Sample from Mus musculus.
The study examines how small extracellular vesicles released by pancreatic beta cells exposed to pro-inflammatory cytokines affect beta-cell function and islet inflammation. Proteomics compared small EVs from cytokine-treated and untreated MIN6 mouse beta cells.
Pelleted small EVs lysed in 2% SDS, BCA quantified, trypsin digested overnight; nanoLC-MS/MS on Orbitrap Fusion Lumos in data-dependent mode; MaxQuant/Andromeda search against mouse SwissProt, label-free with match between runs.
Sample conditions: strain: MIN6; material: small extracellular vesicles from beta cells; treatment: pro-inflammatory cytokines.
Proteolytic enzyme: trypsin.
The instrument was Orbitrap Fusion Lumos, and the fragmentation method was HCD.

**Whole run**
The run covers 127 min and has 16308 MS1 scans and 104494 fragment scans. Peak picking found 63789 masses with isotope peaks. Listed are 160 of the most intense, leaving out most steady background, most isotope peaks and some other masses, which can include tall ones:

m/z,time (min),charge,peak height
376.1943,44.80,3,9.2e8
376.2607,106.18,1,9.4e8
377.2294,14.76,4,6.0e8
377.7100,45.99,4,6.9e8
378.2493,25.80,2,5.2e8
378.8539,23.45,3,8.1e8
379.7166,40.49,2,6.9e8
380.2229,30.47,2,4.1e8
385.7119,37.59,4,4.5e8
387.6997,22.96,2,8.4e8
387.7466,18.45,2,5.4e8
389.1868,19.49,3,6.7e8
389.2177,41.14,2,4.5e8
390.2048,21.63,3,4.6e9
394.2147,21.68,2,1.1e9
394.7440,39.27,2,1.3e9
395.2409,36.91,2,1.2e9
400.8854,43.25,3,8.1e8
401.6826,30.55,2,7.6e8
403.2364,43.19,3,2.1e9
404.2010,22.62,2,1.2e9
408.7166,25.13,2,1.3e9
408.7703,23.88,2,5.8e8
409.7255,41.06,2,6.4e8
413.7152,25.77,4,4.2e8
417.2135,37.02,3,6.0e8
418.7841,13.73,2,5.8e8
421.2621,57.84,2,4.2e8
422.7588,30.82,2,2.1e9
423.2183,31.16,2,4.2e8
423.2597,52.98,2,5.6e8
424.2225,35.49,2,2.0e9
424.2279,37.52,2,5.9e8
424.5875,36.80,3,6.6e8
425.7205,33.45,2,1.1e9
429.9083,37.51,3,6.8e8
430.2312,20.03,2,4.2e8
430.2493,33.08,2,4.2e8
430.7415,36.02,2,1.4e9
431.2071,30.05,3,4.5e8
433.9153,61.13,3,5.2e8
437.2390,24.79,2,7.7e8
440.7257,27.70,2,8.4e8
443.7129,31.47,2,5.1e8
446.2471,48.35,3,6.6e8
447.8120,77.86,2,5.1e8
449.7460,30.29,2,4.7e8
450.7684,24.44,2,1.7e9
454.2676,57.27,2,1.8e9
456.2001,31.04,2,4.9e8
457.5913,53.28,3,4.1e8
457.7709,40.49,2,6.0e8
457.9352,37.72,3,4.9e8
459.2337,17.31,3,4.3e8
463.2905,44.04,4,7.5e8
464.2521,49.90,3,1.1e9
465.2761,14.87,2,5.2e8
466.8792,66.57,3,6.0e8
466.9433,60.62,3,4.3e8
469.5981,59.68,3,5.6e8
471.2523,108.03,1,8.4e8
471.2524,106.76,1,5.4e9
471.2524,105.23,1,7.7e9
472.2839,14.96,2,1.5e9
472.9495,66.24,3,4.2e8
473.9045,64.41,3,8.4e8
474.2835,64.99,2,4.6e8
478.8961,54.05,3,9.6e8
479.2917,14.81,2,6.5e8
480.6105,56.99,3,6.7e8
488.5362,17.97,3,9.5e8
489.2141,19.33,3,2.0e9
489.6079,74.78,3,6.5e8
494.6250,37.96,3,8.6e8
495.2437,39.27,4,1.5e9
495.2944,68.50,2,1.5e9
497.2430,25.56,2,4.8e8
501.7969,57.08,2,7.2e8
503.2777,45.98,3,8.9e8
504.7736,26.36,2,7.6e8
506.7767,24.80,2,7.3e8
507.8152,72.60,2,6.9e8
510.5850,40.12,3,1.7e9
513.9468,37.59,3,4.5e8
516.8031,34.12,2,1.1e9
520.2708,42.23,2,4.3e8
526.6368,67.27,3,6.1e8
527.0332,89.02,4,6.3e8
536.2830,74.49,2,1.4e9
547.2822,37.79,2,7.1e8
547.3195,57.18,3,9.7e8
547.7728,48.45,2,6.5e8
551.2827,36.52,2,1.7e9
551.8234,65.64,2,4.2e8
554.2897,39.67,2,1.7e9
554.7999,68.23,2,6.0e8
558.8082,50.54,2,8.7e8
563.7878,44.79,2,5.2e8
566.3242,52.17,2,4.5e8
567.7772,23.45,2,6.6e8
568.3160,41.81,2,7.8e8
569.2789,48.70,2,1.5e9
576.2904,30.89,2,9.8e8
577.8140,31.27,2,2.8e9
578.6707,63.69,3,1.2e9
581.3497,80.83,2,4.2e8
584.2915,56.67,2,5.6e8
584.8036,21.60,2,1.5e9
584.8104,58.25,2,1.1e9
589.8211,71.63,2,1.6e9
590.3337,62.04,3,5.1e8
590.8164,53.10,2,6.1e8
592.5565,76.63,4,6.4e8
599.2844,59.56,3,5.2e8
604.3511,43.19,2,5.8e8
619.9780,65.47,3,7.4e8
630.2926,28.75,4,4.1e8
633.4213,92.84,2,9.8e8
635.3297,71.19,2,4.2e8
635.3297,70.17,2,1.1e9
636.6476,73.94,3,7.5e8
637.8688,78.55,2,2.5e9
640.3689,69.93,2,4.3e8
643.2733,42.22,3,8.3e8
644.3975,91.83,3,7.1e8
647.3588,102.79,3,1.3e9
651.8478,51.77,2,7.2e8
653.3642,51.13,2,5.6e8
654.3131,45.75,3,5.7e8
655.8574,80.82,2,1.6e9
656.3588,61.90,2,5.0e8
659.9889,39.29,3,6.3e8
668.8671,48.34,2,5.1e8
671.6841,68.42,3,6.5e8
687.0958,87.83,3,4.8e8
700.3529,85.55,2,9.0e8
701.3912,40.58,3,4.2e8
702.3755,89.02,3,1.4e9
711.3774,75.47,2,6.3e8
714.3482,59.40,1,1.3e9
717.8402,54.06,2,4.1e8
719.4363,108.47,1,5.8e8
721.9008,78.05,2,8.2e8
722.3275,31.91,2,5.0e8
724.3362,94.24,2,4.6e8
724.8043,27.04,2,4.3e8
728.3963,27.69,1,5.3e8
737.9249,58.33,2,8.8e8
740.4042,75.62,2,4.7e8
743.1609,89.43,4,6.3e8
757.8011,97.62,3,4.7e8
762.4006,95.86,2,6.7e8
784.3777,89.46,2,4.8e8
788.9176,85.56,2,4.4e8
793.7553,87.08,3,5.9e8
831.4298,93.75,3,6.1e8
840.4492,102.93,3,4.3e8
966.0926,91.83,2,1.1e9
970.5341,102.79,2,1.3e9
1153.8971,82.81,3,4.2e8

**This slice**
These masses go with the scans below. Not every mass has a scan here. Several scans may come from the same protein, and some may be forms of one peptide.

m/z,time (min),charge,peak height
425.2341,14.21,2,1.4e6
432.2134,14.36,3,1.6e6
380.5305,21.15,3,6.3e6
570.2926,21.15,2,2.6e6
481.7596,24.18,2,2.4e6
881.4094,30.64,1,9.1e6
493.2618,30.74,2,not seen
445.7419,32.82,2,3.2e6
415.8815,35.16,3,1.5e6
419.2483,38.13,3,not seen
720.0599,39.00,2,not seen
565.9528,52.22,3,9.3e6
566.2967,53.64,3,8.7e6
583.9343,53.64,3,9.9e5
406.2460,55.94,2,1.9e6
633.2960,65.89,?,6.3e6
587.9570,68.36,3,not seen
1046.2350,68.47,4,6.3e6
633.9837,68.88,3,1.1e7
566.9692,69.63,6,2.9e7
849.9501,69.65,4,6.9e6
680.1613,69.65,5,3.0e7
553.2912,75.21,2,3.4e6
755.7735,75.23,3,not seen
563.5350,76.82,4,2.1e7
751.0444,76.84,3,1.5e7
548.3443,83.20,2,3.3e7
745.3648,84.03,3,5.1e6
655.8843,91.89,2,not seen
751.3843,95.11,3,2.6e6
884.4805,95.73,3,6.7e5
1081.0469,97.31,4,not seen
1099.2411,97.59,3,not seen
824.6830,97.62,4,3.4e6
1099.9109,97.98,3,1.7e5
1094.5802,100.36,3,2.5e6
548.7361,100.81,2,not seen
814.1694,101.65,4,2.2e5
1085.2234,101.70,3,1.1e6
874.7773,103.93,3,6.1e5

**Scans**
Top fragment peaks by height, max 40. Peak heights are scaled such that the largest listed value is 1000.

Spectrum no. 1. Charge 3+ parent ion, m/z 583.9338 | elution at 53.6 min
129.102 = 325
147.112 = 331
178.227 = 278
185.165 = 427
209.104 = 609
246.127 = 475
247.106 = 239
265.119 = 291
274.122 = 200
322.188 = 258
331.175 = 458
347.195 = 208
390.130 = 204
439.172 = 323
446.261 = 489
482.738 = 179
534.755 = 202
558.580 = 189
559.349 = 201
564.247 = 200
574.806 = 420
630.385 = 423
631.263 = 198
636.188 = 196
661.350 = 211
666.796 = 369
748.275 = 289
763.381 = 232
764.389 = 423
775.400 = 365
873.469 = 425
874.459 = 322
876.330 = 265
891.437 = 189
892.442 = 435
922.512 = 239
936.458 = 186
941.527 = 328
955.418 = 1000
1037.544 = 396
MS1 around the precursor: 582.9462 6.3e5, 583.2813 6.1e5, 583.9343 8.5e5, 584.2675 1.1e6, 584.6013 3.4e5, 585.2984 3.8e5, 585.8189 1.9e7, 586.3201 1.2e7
Assigned peaks: y1 147.11 | y3 347.20 | y4 446.26 | y7 661.35 | y7++ 331.18 | y8 775.40 | y9 874.46 | b2 209.10 | b3 322.19 | b6 748.28 | b7 876.33 | y1-H2O 129.10
Proposed peptides:
  AHLMEIQVNGGTVAEK and an iron(III) ion in place of three protons (+52.911 Da), position not fixed by the fragments, 90%
Source protein: Large ribosomal subunit protein uL3 (Rpl3, P27659)

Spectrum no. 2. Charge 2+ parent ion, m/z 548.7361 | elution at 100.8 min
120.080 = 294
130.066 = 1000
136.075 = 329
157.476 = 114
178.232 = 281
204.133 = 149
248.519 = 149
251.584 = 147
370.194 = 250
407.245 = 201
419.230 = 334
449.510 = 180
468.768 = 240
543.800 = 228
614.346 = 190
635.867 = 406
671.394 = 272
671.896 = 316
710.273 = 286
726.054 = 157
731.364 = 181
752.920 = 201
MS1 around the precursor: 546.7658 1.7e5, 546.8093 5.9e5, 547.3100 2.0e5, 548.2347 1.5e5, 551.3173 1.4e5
Assigned peaks: no assignments
Proposed peptides: none found

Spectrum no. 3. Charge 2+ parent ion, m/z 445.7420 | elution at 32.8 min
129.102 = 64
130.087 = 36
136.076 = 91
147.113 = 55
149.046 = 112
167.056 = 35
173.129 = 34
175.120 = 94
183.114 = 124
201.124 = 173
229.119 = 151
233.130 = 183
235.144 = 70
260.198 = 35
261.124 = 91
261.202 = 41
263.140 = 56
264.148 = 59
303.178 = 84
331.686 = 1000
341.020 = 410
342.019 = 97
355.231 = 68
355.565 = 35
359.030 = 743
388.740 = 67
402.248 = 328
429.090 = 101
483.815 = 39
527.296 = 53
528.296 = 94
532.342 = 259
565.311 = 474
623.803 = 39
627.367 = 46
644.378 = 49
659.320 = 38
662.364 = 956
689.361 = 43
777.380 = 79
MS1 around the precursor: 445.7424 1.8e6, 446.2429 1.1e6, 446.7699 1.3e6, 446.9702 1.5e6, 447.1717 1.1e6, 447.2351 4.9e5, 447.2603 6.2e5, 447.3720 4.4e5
Assigned peaks: y1 175.12 | y2 303.18 | y3 402.25 | y4 565.31 | y5 662.36 | y5++ 331.69 | b2 229.12 | a2 201.12 | int PY-CO 233.13 | int YV-CO 235.14 | int PY 261.12 | int YV 263.14 | imm(Y) 136.08
Proposed peptides:
  LDPYVQR, 99%
Source protein: Cytoplasmic dynein 1 heavy chain 1 (Dync1h1, Q9JHU4)

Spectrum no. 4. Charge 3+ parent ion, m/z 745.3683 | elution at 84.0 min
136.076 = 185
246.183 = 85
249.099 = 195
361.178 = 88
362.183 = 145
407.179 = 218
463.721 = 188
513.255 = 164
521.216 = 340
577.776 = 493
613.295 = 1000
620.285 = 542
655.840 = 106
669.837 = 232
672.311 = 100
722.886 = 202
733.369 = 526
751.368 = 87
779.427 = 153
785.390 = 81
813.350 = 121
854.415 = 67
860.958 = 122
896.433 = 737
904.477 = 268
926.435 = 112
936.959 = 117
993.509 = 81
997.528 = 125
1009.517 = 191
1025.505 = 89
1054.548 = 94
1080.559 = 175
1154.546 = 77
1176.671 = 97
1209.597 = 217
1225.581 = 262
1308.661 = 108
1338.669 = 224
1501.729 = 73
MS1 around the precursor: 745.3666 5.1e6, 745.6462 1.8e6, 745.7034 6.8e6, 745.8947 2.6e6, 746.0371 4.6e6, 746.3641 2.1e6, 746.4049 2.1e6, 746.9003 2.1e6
Assigned peaks: y4 521.22 | y5 620.29 | y6 733.37 | y7 896.43 | y8 1009.52 | y9 1080.56 | y10 1209.60 | y11 1308.66 | y16++ 936.96 | y17++ 993.51 | b2 249.10 | b3 362.18 | b7 813.35 | b7++ 407.18 | b8 926.44 | b8++ 463.72 | b9 1025.51 | b9++ 513.26 | b10 1154.55 | b10++ 577.78 | b11 1225.58 | b11++ 613.30 | b12 1338.67 | b12++ 669.84 | b13 1501.73 | b13++ 751.37 | imm(Y) 136.08
Proposed peptides:
  (-17.03)-QHLC(+57.02)GPHLVEALYLVC(+57.02)GER, 99%
Source protein: Insulin-1 (Ins1, P01325)

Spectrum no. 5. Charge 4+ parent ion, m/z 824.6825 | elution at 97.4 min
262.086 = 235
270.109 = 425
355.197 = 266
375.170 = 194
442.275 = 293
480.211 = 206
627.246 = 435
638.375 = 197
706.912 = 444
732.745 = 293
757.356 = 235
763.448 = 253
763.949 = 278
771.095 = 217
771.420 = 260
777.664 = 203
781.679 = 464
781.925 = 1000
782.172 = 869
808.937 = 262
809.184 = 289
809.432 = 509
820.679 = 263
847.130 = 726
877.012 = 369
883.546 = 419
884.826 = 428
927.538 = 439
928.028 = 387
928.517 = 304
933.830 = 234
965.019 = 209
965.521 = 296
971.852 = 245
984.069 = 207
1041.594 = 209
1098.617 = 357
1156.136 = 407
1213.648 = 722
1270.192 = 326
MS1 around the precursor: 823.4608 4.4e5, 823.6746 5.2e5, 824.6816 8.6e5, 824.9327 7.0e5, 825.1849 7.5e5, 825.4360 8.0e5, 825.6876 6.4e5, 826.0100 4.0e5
Assigned peaks: y8 883.55 | y8++ 442.28 | y11++ 638.38 | y12++ 706.91 | y13++ 763.45 | y15++ 877.01 | y16++ 927.54 | y17++ 984.07 | y18++ 1041.59 | y20++ 1098.62 | y20+++ 732.75 | y21++ 1156.14 | y21+++ 771.10 | y22++ 1213.65 | y22+++ 809.43 | y23++ 1270.19 | y23+++ 847.13 | y24+++ 884.83 | y25+++ 933.83 | y26+++ 971.85 | b3 270.11 | b7 757.36 | b5-NH3 480.21 | b6-NH3 627.25 | int NM(+15.99) 262.09 | int LNM(+15.99) 375.17 | y13++ isotope 763.95
Proposed peptides:
  DGPLNM(+15.99)ILDDGGDLTNLIHTKYPQLLSGIR, 99%
Source protein: Adenosylhomocysteinase (Ahcy, P50247)

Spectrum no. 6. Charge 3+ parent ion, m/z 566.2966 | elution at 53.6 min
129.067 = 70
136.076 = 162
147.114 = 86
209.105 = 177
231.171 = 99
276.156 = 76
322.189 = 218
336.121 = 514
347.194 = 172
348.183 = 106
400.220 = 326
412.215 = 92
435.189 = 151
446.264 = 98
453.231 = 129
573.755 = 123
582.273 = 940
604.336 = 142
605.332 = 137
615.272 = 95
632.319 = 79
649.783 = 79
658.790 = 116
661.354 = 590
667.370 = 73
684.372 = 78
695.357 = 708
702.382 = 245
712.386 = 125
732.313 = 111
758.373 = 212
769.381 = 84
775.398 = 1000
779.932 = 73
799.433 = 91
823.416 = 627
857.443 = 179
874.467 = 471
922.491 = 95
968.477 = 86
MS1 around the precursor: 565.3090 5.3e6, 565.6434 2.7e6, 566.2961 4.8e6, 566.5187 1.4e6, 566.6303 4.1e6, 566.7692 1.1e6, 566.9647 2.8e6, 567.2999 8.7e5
Compared with scan 1, this peptide measures about 52.91 Da lighter. Shared peaks include that scan's b2, b3, y1, y3, y4, y7, y8 and y9. Shifted by that mass: that scan's b6 to 695.36, b7 to 823.42.
Assigned peaks: y1 147.11 | y2 276.16 | y3 347.19 | y4 446.26 | y6 604.34 | y7 661.35 | y8 775.40 | y9 874.47 | b2 209.11 | b3 322.19 | b4 453.23 | b5 582.27 | b6 695.36 | b6++ 348.18 | b7 823.42 | b7++ 412.22 | b8 922.49 | y8-NH3 758.37 | y9-NH3 857.44
Proposed peptides:
  AHLMEIQVNGGTVAEK, 99%
Source protein: Large ribosomal subunit protein uL3 (Rpl3, P27659)

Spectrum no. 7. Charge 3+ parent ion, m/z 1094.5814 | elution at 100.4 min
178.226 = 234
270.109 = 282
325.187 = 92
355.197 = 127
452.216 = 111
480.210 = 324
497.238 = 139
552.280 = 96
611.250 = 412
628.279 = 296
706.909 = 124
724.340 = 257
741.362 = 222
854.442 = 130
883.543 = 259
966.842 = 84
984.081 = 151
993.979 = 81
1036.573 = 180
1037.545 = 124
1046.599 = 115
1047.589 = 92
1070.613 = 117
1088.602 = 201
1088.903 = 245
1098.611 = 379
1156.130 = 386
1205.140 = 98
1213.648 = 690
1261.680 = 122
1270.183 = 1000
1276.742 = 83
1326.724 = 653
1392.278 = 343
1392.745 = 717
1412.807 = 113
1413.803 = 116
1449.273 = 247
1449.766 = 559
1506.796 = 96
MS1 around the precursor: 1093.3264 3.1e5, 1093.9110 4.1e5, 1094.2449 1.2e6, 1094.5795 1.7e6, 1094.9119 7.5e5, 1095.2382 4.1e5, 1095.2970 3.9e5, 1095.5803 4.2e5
Assigned peaks: y8 883.54 | y9 1046.60 | y12 1412.81 | y12++ 706.91 | y17++ 984.08 | y20++ 1098.61 | y21++ 1156.13 | y22++ 1213.65 | y23++ 1270.18 | y24++ 1326.72 | y26++ 1449.27 | b3 270.11 | b5 497.24 | b6 628.28 | b7 741.36 | b8 854.44 | y22-NH3++ 1205.14 | y23-NH3++ 1261.68 | b5-NH3 480.21 | b6-NH3 611.25 | b7-NH3 724.34 | b19-H2O++ 993.98 | int PLN 325.19 | y12 isotope 1413.80 | y26++ isotope 1449.77
Proposed peptides:
  DGPLNMILDDGGDLTNLIHTKYPQLLSGIR as its M+2 isotope, 90%
Source protein: Adenosylhomocysteinase (Ahcy, P50247)

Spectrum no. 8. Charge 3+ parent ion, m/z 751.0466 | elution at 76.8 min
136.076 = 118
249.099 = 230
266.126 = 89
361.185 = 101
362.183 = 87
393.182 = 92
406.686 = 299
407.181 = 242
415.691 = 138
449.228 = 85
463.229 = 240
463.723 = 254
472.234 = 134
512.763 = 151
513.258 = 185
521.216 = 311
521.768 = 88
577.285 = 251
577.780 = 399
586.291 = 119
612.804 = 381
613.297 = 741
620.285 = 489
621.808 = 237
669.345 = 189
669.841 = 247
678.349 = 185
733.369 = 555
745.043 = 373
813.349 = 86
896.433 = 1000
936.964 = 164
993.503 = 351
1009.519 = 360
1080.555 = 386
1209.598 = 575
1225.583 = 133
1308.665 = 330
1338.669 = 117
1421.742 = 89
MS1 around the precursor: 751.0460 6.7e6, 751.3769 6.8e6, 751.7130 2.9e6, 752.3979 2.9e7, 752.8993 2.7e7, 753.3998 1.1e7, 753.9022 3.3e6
Relative to scan 4, this peptide measures about 17.03 Da heavier. The peaks in common include that scan's y6, y7, y8, y9, y10, y11, y16++ and y17++. Shifted by that mass, divided by the ion's charge: that scan's b2 to 266.13, b7++ to 415.69, b8++ to 472.23, b9++ to 521.77, b10++ to 586.29.
Assigned peaks: y3 361.19 | y4 521.22 | y5 620.29 | y6 733.37 | y7 896.43 | y8 1009.52 | y9 1080.56 | y10 1209.60 | y11 1308.67 | y12 1421.74 | y16++ 936.96 | y17++ 993.50 | b2 266.13 | b7++ 415.69 | b8++ 472.23 | b9++ 521.77 | b10++ 586.29 | b11++ 621.81 | b12++ 678.35 | b2-NH3 249.10 | b3-NH3 362.18 | b7-NH3 813.35 | b7-H2O++ 406.69 | b7-NH3++ 407.18 | b8-H2O++ 463.23 | b8-NH3++ 463.72 | b9-H2O++ 512.76 | b9-NH3++ 513.26 | b10-H2O++ 577.29 | b10-NH3++ 577.78 | b11-NH3 1225.58 | b11-H2O++ 612.80 | b11-NH3++ 613.30 | b12-NH3 1338.67 | b12-H2O++ 669.35 | b12-NH3++ 669.84 | prec-H2O+++ 745.04 | imm(Y) 136.08
Proposed peptides:
  QHLC(+57.02)GPHLVEALYLVC(+57.02)GER, 99%
Source protein: Insulin-1 (Ins1, P01325)

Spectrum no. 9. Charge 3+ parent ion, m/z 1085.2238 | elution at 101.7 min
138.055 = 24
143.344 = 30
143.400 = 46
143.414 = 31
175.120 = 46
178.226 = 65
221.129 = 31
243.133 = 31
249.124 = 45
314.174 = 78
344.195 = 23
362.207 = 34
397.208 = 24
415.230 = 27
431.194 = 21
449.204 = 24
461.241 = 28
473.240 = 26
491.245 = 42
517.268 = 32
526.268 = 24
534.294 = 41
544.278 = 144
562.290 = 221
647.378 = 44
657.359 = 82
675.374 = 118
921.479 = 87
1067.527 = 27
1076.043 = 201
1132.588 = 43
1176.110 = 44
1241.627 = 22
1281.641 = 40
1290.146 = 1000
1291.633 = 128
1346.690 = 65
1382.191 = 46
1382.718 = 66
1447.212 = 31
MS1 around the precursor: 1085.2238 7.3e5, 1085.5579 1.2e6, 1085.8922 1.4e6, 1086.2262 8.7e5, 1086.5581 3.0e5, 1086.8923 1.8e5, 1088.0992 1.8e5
Assigned peaks: y1 175.12 | y14++ 921.48 | y17++ 1076.04 | y18++ 1132.59 | y19++ 1176.11 | y20++ 1241.63 | y21++ 1290.15 | y22++ 1346.69 | y23++ 1382.19 | b2 249.12 | b3 362.21 | b4 491.25 | b5 562.29 | b6 675.37 | y17-NH3++ 1067.53 | y21-NH3++ 1281.64 | b3-H2O 344.20 | b4-H2O 473.24 | b5-H2O 544.28 | b6-H2O 657.36 | a2 221.13 | a5 534.29 | a6 647.38 | int LE 243.13 | int LEA 314.17 | int FLEA 461.24 | int PMSLP 526.27
Proposed peptides:
  TFLEAIPMSLPPDVEFNRPFLC(+57.02)ILYDR, 90%

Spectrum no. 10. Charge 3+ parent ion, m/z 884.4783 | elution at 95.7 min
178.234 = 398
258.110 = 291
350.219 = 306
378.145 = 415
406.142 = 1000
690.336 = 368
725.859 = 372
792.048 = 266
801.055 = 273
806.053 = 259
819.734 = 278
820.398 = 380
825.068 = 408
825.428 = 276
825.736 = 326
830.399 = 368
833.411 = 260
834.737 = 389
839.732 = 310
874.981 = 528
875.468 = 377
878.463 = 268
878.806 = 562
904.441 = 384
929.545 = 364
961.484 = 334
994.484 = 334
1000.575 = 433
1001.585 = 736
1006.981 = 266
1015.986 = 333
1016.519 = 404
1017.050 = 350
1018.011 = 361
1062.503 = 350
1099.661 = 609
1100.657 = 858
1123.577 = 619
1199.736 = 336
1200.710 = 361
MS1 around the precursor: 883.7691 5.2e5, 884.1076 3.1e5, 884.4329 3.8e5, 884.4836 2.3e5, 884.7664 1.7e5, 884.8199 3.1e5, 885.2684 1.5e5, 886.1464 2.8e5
Assigned peaks: no assignments
Proposed peptides: unidentified

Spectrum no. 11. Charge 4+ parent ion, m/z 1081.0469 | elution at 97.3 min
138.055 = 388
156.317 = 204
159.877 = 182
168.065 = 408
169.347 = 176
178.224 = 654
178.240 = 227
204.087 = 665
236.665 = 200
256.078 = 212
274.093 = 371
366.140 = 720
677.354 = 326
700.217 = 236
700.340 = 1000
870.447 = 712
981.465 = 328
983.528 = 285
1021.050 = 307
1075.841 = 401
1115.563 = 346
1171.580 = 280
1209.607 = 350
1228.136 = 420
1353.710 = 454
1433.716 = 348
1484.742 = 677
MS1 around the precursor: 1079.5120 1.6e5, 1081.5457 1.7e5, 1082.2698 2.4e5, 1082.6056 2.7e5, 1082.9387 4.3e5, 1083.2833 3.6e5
Assigned peaks: y6 700.34 | y8 870.45 | y9 983.53 | y12 1353.71 | y12++ 677.35 | b19++ 1171.58 | b20++ 1228.14 | b24++ 1433.72
Proposed peptides:
  DIQMPDGIRREEFVQWVELLPDAQTPSWLGLPNNAER as its M+1 isotope, 60%
  other, 40%
Source protein: Cytoplasmic dynein 1 heavy chain 1 (Dync1h1, Q9JHU4), if the peptide is right

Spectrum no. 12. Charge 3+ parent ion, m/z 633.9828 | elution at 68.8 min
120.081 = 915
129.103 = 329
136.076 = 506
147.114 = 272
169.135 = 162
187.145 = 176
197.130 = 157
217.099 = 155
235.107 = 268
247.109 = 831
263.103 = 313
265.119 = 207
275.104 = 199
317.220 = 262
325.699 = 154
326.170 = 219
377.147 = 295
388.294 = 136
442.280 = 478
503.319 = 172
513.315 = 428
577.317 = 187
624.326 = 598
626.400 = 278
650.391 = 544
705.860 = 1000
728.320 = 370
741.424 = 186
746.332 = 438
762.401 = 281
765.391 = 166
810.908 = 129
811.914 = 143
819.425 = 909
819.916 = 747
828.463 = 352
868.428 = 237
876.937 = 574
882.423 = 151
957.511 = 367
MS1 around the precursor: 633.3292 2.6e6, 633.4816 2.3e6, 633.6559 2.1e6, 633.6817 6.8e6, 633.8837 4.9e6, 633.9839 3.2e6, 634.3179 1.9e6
Assigned peaks: y1 147.11 | y3 317.22 | y11++ 624.33 | y12++ 705.86 | y13++ 762.40 | y14++ 819.43 | y15++ 876.94 | b2 263.10 | b3 377.15 | y1-H2O 129.10 | y14-NH3++ 810.91 | y15-NH3++ 868.43 | a2 235.11 | imm(F) 120.08 | imm(Y) 136.08
Proposed peptides:
  FDNLYGC(+57.02)RESLIDGIK, 90%
Source protein: Adenosylhomocysteinase (Ahcy, P50247)

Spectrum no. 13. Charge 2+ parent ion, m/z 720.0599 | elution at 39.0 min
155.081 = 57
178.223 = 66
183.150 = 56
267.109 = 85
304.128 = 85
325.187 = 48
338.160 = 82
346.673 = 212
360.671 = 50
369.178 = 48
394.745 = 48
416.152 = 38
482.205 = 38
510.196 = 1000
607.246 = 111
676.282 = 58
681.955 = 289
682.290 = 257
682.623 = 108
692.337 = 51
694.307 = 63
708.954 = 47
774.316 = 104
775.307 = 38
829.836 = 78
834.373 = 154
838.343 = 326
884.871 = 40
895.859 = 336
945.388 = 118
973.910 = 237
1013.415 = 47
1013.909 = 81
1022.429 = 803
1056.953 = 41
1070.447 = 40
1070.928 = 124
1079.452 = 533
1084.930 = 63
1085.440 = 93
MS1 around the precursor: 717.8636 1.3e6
Assigned peaks: no assignments
Proposed peptides: unidentified

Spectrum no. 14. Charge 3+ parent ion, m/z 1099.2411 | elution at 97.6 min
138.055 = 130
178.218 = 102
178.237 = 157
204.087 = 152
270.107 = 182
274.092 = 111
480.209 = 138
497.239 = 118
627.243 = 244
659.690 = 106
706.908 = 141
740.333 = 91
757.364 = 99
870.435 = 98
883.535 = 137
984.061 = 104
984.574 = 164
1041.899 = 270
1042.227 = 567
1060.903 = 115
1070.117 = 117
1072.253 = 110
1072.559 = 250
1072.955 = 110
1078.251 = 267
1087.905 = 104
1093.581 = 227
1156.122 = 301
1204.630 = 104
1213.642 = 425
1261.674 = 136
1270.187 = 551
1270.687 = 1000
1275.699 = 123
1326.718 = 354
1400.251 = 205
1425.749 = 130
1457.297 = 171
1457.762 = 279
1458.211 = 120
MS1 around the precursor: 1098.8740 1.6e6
Same neutral mass as scan 5, in a different charge state and at about the same time. Recurring here: scan 5's b3, b7, y8, y12++, y17++, y21++, y22++ and y23++.
Assigned peaks: y8 883.54 | y12++ 706.91 | y17++ 984.06 | y19++ 1070.12 | y21++ 1156.12 | y22++ 1213.64 | y23++ 1270.19 | y24++ 1326.72 | y25++ 1400.25 | y28+++ 1041.90 | y29+++ 1060.90 | b3 270.11 | b5 497.24 | b7 757.36 | b8 870.44 | y22-H2O++ 1204.63 | y23-NH3++ 1261.67 | b5-NH3 480.21 | b6-NH3 627.24 | b7-NH3 740.33 | prec-NH3+++ 1093.58 | y28+++ isotope 1042.23 | y23++ isotope 1270.69
Proposed peptides:
  DGPLNM(+15.99)ILDDGGDLTNLIHTKYPQLLSGIR, 90%
Source protein: Adenosylhomocysteinase (Ahcy, P50247)

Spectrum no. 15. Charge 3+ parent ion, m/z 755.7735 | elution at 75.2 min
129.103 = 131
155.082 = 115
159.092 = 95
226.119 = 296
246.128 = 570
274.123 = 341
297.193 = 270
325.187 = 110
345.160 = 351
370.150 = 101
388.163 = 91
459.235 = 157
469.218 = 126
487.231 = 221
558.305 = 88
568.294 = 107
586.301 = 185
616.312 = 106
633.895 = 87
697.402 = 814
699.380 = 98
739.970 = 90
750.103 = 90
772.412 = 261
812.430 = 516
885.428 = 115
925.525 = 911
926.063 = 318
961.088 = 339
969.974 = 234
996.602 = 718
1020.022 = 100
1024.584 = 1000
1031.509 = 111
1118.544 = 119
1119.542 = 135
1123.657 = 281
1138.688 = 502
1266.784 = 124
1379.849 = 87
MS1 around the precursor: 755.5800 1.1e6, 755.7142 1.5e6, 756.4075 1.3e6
Assigned peaks: y11 1138.69 | y12 1266.78 | y12++ 633.90 | y14++ 739.97 | y19++ 961.09 | y20++ 996.60 | b2 274.12 | b3 345.16 | y1-H2O 129.10 | a2 246.13 | prec-NH3+++ 750.10 | int KPA 297.19
Proposed peptides:
  C(+57.02)LAAGNTVVIKPAQVTPLTALK, 90%

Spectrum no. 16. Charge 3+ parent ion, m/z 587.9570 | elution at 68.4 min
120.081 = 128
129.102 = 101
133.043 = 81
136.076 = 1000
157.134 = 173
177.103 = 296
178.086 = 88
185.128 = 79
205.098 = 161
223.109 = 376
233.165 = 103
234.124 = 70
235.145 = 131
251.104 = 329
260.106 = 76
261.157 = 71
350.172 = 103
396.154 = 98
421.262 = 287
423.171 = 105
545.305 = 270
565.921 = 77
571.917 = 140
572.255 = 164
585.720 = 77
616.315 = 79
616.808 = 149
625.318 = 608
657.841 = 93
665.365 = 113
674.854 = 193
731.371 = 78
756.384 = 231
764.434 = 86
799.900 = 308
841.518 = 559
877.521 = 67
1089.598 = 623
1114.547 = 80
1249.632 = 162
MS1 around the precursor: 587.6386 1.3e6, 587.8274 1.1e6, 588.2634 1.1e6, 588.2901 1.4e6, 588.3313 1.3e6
Assigned peaks: y2 261.16 | y5 665.37 | y6 764.43 | y7 877.52 | y9 1089.60 | y9++ 545.31 | y10 1249.63 | y10++ 625.32 | y11++ 674.85 | y12++ 756.38 | y13++ 799.90 | b2 251.10 | y1-H2O 129.10 | y10-H2O++ 616.32 | y10-NH3++ 616.81 | b3-H2O 396.15 | a2 223.11 | int VC(+57.02) 260.11 | int SYV 350.17 | int YVC(+57.02) 423.17 | imm(F) 120.08 | imm(C(cam)) 133.04 | imm(Y) 136.08
Proposed peptides:
  YSYVC(+57.02)PDLVKEFNK, 99%
Source protein: Actin-related protein 3 (Actr3, Q99JY9)

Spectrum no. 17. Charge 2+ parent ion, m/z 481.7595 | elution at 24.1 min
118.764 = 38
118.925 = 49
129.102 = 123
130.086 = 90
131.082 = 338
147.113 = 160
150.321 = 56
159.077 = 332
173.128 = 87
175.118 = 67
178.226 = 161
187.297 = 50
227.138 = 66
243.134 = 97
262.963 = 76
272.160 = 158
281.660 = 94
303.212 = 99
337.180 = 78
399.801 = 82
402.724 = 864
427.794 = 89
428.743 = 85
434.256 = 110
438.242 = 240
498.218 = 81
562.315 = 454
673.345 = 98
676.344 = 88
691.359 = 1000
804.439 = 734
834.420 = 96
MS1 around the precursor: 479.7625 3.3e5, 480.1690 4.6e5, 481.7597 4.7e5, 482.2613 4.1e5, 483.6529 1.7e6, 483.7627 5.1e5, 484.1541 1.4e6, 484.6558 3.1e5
Assigned peaks: y1 147.11 | y2 303.21 | y3 434.26 | y4 562.32 | y4++ 281.66 | y5 691.36 | y6 804.44 | y6++ 402.72 | y7++ 438.24 | b2 159.08 | b3 272.16 | y1-H2O 129.10 | y1-NH3 130.09 | y5-H2O 673.35 | y5-H2O++ 337.18 | a2 131.08 | int LE 243.13
Proposed peptides:
  SALEQMRK, 99%
Source protein: Cytoplasmic dynein 1 heavy chain 1 (Dync1h1, Q9JHU4)

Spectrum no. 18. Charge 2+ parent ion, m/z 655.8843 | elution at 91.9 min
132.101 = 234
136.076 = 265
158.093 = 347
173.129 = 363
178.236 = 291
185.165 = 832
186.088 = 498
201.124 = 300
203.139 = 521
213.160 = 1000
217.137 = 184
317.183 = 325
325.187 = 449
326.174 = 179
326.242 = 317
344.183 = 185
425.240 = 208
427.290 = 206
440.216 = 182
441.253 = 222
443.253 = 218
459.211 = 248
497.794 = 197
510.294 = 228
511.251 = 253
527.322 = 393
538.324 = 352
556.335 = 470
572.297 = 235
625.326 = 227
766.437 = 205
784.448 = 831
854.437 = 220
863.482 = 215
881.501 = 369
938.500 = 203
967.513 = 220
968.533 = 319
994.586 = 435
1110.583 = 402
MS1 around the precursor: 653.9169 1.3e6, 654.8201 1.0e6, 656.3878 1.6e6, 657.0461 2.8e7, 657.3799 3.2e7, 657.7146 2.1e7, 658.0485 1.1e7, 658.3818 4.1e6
Assigned peaks: y1 132.10 | y2 203.14 | y3 317.18 | y5 527.32 | b2 213.16 | b3 326.24 | b4 427.29 | b5 556.34 | b7 784.45 | b8 881.50 | b9 994.59 | y5-NH3 510.29 | y6-NH3 625.33 | y9-H2O 967.51 | b5-H2O 538.32 | b7-H2O 766.44 | b8-H2O 863.48 | a2 185.17 | int NA-CO 158.09 | int NA 186.09 | int PIN 325.19 | int IDP 326.17 | int ITE 344.18 | int DPIN 440.22 | int TEID 459.21
Proposed peptides:
  VIITEIDPINAL, 99%
Source protein: Adenosylhomocysteinase (Ahcy, P50247)

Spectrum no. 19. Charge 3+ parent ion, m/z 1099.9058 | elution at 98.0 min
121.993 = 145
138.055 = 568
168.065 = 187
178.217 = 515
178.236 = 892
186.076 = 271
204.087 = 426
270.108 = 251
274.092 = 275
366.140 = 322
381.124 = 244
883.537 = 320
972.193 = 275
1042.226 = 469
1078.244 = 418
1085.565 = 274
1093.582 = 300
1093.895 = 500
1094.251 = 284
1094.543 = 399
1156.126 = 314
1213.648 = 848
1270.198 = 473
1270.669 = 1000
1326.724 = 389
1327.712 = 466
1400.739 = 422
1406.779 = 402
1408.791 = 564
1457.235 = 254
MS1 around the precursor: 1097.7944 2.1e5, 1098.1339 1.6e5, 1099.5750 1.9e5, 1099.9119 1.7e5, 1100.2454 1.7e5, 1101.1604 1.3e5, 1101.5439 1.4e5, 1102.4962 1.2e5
Assigned peaks: y8 883.54 | y21++ 1156.13 | y22++ 1213.65 | y23++ 1270.20 | y24++ 1326.72 | b3 270.11 | prec-H2O+++ 1093.58 | prec-NH3+++ 1093.90
Proposed peptides:
  DGPLN(+0.98)M(+15.99)ILDDGGDLTNLIHTKYPQLLSGIR as its M+1 isotope, 35%
  DGPLNM(+15.99)ILDDGGDLTNLIHTKYPQLLSGIR as its M+2 isotope, 25%
  other, 40%
A deamidated peptide is hard to tell from a heavier isotope of the unmodified one.
Source protein: Adenosylhomocysteinase (Ahcy, P50247), if the peptide is right

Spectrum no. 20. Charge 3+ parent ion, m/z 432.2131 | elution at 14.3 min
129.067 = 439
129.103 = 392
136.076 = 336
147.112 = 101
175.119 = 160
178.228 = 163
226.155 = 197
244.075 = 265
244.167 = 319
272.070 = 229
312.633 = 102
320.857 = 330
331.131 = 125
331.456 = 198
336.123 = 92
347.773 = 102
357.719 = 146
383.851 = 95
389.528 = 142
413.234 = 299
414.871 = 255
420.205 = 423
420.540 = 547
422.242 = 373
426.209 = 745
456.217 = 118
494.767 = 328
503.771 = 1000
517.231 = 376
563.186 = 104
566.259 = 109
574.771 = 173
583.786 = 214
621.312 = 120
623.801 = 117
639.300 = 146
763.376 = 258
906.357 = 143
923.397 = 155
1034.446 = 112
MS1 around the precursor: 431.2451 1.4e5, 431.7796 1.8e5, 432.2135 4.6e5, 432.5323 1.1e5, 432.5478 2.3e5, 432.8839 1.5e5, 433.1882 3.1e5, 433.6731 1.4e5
Assigned peaks: y1 147.11 | y2 244.17 | y6++ 357.72 | y7++ 422.24 | y8++ 503.77 | y9++ 583.79 | y9+++ 389.53 | b9++ 574.77 | y1-H2O 129.10 | y2-H2O 226.16 | y7-H2O++ 413.23 | y8-H2O++ 494.77 | b2-NH3 272.07 | b4-H2O 563.19 | b7-NH3 906.36 | b8-NH3 1034.45 | b8-H2O++ 517.23 | b9-NH3++ 566.26 | prec-H2O+++ 426.21 | imm(Y) 136.08
Proposed peptides:
  QC(+57.02)YERGEKPK, 99%
Source protein: Cytoplasmic dynein 1 heavy chain 1 (Dync1h1, Q9JHU4)

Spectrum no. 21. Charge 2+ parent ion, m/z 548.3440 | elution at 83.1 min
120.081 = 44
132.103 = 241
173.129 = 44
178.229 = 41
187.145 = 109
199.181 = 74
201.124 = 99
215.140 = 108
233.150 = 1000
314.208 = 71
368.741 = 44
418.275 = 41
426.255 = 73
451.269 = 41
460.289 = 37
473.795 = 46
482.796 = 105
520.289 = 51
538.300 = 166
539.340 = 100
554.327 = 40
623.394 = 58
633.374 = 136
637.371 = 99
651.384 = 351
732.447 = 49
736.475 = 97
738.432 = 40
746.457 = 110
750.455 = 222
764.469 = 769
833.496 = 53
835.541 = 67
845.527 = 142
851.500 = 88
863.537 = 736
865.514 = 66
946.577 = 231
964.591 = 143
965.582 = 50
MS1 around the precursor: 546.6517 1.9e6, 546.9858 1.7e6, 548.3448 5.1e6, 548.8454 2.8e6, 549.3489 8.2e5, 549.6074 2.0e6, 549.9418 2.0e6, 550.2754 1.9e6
Assigned peaks: y1 132.10 | y2 233.15 | b3 314.21 | b4 451.27 | b5 538.30 | b6 651.38 | b7 764.47 | b8 863.54 | b9 964.59 | b9++ 482.80 | y2-H2O 215.14 | y8-H2O 851.50 | y8-H2O++ 426.26 | b5-H2O 520.29 | b6-H2O 633.37 | b7-H2O 746.46 | b8-H2O 845.53 | b9-H2O 946.58 | b9-H2O++ 473.80 | a2 199.18 | a7 736.48 | a8 835.54 | prec-H2O++ 539.34 | int LS-CO 173.13 | int LS 201.12
Proposed peptides:
  LLSHSLLVTL, 99%

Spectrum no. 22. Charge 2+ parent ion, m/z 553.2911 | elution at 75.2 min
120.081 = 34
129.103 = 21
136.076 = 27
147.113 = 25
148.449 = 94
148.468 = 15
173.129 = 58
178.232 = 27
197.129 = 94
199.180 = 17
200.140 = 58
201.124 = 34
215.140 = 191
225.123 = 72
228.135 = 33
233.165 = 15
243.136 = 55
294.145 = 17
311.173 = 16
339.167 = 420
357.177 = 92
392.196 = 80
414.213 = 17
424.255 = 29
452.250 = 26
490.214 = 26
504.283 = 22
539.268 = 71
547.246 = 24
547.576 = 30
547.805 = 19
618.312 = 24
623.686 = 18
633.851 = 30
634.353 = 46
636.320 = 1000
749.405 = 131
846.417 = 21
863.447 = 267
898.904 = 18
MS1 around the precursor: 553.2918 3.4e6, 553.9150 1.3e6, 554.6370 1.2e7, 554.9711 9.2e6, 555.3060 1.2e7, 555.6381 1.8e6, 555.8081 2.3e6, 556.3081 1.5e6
Assigned peaks: y1 147.11 | y4 392.20 | y5 539.27 | y6 636.32 | y7 749.41 | y8 863.45 | b2 243.14 | b3 357.18 | y1-H2O 129.10 | y8-NH3 846.42 | b2-H2O 225.12 | b3-H2O 339.17 | b4-H2O 452.25 | a2 215.14 | int LN-CO 200.14 | int LN 228.14 | int PFGGM 490.21 | imm(F) 120.08
Proposed peptides:
  ELNLPFGGMK, 99%

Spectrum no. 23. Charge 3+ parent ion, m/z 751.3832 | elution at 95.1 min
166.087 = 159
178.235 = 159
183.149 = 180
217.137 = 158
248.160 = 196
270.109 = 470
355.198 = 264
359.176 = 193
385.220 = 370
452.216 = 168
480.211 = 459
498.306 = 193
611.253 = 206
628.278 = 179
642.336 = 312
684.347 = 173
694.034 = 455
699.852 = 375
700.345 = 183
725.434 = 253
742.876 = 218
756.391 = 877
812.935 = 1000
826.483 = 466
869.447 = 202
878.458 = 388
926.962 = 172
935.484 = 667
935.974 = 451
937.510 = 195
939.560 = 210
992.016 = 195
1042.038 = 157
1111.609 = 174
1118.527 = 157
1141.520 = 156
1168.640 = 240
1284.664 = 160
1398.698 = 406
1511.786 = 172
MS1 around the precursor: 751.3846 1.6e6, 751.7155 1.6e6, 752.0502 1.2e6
Compared with scan 14, the neutral mass is about 1043.57 Da lighter. The peaks in common include that scan's b3. Moved by the same mass, divided by the ion's charge: scan 14's y25++ to 878.46 (y16++ here), y28+++ to 694.03 (y19+++ here).
Assigned peaks: y2 248.16 | y3 385.22 | y4 498.31 | y6 725.43 | y7 826.48 | y8 939.56 | y10 1111.61 | y11 1168.64 | y12++ 642.34 | y13 1398.70 | y13++ 699.85 | y14 1511.79 | y14++ 756.39 | y15++ 812.94 | y16++ 878.46 | y17++ 935.48 | y18++ 992.02 | y19+++ 694.03 | b3 270.11 | b6 628.28 | b11 1141.52 | y16-H2O++ 869.45 | y17-NH3++ 926.96 | b5-NH3 480.21 | b6-NH3 611.25 | int LNM 359.18
Proposed peptides:
  DGPLNMILDDGGDLTNLIHTK, 99%
Source protein: Adenosylhomocysteinase (Ahcy, P50247)

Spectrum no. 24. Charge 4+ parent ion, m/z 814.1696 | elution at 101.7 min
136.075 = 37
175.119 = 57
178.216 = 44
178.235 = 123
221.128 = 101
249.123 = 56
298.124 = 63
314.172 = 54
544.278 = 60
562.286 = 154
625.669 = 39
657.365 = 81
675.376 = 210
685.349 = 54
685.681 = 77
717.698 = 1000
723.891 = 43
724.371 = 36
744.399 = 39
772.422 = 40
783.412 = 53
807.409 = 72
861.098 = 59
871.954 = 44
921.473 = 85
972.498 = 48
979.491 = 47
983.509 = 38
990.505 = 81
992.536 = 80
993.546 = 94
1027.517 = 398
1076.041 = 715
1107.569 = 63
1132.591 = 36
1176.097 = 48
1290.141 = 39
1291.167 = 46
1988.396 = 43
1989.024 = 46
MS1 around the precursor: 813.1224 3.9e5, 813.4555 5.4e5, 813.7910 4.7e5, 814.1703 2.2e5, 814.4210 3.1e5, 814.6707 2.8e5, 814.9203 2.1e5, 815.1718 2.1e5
The same neutral mass as scan 9, in a different charge state and at about the same time. Recurring here: that scan's b5, b6, y1, y14++, y17++, y18++, y19++ and y21++.
Assigned peaks: y1 175.12 | y12++ 807.41 | y13++ 871.95 | y14++ 921.47 | y16++ 1027.52 | y16+++ 685.35 | y17++ 1076.04 | y17+++ 717.70 | y18++ 1132.59 | y19++ 1176.10 | y21++ 1290.14 | b2 249.12 | b5 562.29 | b6 675.38 | b7 772.42 | b9 990.51 | b5-H2O 544.28 | b6-H2O 657.37 | b9-H2O 972.50 | a2 221.13 | int LEA 314.17 | imm(Y) 136.08 | y16+++ isotope 685.68
Proposed peptides:
  TFLEAIPMSLPPDVEFNRPFLC(+57.02)ILYDR, 90%

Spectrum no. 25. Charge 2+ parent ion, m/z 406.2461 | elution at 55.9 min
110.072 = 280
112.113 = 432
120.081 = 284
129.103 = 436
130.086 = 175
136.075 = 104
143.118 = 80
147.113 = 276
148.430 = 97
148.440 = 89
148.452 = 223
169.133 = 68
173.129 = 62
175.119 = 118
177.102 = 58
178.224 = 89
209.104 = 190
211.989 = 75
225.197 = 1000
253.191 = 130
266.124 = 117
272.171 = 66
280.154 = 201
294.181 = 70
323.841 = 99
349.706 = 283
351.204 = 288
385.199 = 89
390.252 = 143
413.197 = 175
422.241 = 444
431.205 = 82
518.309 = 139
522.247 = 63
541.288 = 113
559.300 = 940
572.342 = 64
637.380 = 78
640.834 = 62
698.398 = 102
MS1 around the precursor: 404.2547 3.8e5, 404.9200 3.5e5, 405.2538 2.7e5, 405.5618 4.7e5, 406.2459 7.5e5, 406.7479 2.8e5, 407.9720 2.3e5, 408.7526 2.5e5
Assigned peaks: no assignments
Proposed peptides: unassigned

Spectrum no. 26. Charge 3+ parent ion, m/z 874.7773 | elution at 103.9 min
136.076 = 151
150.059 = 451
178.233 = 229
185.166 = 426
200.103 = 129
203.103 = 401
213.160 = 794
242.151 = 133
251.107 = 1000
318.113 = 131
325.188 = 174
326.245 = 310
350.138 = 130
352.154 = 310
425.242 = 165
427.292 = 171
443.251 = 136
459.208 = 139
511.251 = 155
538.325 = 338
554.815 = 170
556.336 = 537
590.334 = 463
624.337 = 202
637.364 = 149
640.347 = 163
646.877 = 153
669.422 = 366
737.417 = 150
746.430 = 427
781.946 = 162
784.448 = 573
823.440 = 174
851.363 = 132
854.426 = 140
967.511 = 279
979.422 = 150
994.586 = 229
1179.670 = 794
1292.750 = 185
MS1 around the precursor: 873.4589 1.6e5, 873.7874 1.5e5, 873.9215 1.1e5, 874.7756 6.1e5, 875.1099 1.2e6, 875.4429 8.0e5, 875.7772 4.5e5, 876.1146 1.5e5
Against scan 18, this peptide measures about 1311.56 Da heavier. The peaks in common include that scan's b2, b3, b4, b5, b7 and b9.
Assigned peaks: y1 150.06 | y2 251.11 | y3 352.15 | b2 213.16 | b3 326.25 | b4 427.29 | b5 556.34 | b6 669.42 | b7 784.45 | b9 994.59 | b11 1179.67 | b12 1292.75 | b5-H2O 538.33 | a2 185.17 | int QA 200.10 | int TT 203.10 | int LQ 242.15 | int MEG 318.11 | int PIN 325.19 | int EGY 350.14 | int TEID 459.21 | imm(Y) 136.08
Proposed peptides:
  VIITEIDPINALQAAMEGYEVTTM, 99%
Source protein: Adenosylhomocysteinase (Ahcy, P50247)

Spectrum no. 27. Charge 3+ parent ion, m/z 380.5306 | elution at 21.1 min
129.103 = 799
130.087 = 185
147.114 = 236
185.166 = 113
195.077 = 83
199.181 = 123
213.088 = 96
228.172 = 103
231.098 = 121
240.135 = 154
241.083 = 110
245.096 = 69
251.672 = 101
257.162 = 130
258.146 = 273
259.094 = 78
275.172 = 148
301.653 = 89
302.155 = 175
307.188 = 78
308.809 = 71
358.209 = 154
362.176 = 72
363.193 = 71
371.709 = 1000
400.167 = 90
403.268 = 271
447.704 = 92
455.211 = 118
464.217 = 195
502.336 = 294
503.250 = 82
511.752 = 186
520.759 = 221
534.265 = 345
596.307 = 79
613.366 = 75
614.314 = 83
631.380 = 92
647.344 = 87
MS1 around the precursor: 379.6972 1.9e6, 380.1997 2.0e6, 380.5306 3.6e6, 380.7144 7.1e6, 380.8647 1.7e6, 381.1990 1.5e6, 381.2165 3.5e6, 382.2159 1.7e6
Assigned peaks: y1 147.11 | y9++ 464.22 | y10++ 520.76 | b7++ 362.18 | b9++ 447.70 | y1-H2O 129.10 | y1-NH3 130.09 | y2-H2O 228.17 | y9-H2O++ 455.21 | y10-H2O++ 511.75 | a2 185.17
Proposed peptides:
  VLSAADKGNVK with a calcium ion in place of two protons (+37.947 Da) (unlocalised), 90%

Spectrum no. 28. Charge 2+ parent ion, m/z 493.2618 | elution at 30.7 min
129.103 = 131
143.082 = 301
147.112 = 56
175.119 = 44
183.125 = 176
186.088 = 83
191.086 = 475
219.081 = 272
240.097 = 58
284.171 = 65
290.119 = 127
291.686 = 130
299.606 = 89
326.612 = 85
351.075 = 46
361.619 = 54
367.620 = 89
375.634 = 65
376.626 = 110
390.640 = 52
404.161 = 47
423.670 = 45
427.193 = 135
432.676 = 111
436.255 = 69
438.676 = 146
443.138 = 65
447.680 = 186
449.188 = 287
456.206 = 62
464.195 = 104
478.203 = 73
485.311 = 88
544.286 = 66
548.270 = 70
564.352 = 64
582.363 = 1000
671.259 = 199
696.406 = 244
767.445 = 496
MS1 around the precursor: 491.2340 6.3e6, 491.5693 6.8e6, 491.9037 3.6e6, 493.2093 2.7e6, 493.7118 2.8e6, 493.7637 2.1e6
Assigned peaks: y1 147.11 | y5 485.31 | y6 582.36 | y6++ 291.69 | y7 696.41 | y8 767.45 | b2 219.08 | b3 290.12 | b4 404.16 | y1-H2O 129.10 | a2 191.09 | int AA 143.08 | int AN 186.09 | int PPAAV 436.26
Proposed peptides:
  SMANPPAAVK, 99%
Source protein: Cytoplasmic dynein 1 heavy chain 1 (Dync1h1, Q9JHU4)

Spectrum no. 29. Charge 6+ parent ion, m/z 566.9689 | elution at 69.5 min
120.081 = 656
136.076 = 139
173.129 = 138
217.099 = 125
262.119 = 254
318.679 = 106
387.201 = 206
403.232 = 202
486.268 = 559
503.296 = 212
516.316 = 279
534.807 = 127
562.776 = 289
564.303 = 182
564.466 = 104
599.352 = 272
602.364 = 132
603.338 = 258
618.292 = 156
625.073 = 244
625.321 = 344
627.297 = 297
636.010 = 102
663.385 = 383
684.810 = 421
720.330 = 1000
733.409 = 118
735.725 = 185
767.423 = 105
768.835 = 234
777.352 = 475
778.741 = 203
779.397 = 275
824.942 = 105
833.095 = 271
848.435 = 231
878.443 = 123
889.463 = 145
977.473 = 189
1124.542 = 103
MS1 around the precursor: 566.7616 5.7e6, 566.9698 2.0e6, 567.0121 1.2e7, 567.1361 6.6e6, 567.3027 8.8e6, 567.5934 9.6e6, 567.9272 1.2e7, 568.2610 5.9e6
Assigned peaks: y8++ 534.81 | y9++ 603.34 | y12++ 767.42 | y13++ 824.94 | y14++ 889.46 | y15+++ 636.01 | y18+++ 735.73 | y19+++ 778.74 | y20+++ 833.10 | b3 387.20 | b4 486.27 | b5 599.35 | imm(Y) 136.08
Proposed peptides:
  RTEVLTSLYEEAVKEDNTIHWTRPQKPR, 90%

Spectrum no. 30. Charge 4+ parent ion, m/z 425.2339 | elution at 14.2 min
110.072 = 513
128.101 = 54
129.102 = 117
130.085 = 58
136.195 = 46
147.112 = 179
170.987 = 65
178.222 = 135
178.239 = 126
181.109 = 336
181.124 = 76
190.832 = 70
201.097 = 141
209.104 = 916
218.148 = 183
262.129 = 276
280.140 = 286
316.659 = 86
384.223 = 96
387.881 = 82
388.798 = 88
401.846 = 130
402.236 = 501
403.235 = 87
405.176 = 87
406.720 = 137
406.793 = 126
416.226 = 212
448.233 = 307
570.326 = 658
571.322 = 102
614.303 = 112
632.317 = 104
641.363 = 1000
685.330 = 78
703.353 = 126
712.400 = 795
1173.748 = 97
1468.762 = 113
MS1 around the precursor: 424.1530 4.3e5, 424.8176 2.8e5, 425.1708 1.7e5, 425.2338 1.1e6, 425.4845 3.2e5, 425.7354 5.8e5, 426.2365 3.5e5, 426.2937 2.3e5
Assigned peaks: no assignments
Proposed peptides: no peptide assigned

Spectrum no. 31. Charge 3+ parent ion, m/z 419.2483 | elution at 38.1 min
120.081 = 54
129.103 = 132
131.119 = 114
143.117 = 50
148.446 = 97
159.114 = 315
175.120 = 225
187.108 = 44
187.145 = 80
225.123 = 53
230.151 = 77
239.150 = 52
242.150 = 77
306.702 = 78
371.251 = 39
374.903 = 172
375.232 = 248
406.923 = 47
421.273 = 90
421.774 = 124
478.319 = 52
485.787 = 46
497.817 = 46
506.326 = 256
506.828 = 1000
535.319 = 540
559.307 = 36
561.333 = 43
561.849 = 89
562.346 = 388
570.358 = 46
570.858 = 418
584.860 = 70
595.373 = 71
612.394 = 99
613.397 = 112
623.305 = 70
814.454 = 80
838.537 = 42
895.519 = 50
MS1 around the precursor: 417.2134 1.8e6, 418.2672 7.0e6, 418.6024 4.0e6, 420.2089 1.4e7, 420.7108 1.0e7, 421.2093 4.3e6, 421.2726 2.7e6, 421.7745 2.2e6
Assigned peaks: y1 175.12 | y6 814.45 | y7++ 485.79 | y8++ 535.32 | y9++ 584.86 | b2 187.11 | a2 159.11
Proposed peptides:
  SVVRPWIKDR, 99%

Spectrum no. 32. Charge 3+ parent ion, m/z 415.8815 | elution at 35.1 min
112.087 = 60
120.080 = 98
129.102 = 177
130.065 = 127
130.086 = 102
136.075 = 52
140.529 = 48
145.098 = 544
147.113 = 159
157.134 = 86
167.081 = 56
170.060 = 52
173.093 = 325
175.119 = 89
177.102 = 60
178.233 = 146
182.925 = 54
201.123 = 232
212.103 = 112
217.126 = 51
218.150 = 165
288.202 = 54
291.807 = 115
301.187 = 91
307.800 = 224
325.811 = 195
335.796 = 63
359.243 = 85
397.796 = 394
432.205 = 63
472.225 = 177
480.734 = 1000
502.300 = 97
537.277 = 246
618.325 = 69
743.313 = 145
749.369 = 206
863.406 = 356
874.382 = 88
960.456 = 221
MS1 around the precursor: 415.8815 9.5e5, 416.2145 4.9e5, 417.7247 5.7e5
Assigned peaks: y1 147.11 | y2 218.15 | y5 618.33 | y6 749.37 | y7 863.41 | y7++ 432.21 | y8 960.46 | y8++ 480.73 | y9++ 537.28 | b2 173.09 | y1-H2O 129.10 | y1-NH3 130.09 | y2-NH3 201.12 | y8-NH3++ 472.23 | a2 145.10 | int PN 212.10 | int PNMDRE 743.31 | imm(R-NH3) 112.09
Proposed peptides:
  TALPNMDREAK, 99%
Source protein: Cadherin-11 (Cdh11, P55288) (or a close relative)

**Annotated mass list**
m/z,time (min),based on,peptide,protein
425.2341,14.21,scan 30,unlabelled,-
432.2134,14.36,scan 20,QC(+57.02)YERGEKPK,Dync1h1
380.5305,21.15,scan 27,VLSAADKGNVK with a calcium ion in place of two protons (+37.947 Da); the site is not settled,-
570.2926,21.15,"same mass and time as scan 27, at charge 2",VLSAADKGNVK + a calcium ion in place of two protons (+37.947 Da) (site open),-
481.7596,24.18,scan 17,SALEQMRK,Dync1h1
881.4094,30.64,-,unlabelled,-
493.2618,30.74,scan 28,SMANPPAAVK,Dync1h1
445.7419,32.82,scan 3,LDPYVQR,Dync1h1
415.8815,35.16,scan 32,TALPNMDREAK,Cdh11 (or a close relative)
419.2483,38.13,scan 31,SVVRPWIKDR,-
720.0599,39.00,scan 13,unlabelled,-
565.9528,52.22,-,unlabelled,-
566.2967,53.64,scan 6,AHLMEIQVNGGTVAEK,Rpl3
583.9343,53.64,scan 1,"AHLMEIQVNGGTVAEK plus an iron(III) ion in place of three protons (+52.911 Da), site not determined",Rpl3
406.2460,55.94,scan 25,unlabelled,-
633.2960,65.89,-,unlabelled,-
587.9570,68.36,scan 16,YSYVC(+57.02)PDLVKEFNK,Actr3
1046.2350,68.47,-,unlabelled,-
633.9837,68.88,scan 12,FDNLYGC(+57.02)RESLIDGIK,Ahcy
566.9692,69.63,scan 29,RTEVLTSLYEEAVKEDNTIHWTRPQKPR,-
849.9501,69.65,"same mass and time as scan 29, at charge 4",RTEVLTSLYEEAVKEDNTIHWTRPQKPR,-
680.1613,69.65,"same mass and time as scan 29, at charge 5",RTEVLTSLYEEAVKEDNTIHWTRPQKPR,-
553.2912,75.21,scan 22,ELNLPFGGMK,-
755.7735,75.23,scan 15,C(+57.02)LAAGNTVVIKPAQVTPLTALK,-
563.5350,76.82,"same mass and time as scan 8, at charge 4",QHLC(+57.02)GPHLVEALYLVC(+57.02)GER,Ins1
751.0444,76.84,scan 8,QHLC(+57.02)GPHLVEALYLVC(+57.02)GER,Ins1
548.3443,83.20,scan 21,LLSHSLLVTL,-
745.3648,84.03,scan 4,(-17.03)-QHLC(+57.02)GPHLVEALYLVC(+57.02)GER,Ins1
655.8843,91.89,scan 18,VIITEIDPINAL,Ahcy
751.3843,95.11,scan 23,DGPLNMILDDGGDLTNLIHTK,Ahcy
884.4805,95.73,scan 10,unlabelled,-
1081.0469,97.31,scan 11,DIQMPDGIRREEFVQWVELLPDAQTPSWLGLPNNAER as its M+1 isotope (uncertain),"Dync1h1, if the peptide is right"
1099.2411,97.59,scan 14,DGPLNM(+15.99)ILDDGGDLTNLIHTKYPQLLSGIR,Ahcy
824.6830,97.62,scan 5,DGPLNM(+15.99)ILDDGGDLTNLIHTKYPQLLSGIR,Ahcy
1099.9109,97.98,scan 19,DGPLN(+0.98)M(+15.99)ILDDGGDLTNLIHTKYPQLLSGIR as its M+1 isotope (only a guess),"Ahcy, if the peptide is right"
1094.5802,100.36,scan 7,DGPLNMILDDGGDLTNLIHTKYPQLLSGIR as its M+2 isotope,Ahcy
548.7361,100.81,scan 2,unlabelled,-
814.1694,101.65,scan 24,TFLEAIPMSLPPDVEFNRPFLC(+57.02)ILYDR,-
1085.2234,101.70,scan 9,TFLEAIPMSLPPDVEFNRPFLC(+57.02)ILYDR,-
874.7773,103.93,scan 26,VIITEIDPINALQAAMEGYEVTTM,Ahcy

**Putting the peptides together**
- Scans 3, 17, 20 and 28: 4 peptides of Cytoplasmic dynein 1 heavy chain 1 (Dync1h1, Q9JHU4). These scans cover residues 58-65, 217-226, 827-833 and 3307-3316 of its 4644 residues. Scan 11 may belong here too.
- Scans 5, 7, 12, 14, 18, 23 and 26: 5 peptides of Adenosylhomocysteinase (Ahcy, P50247). These scans cover residues 122-151, 189-204 and 239-262 of its 432 residues. Scan 19 may belong here too.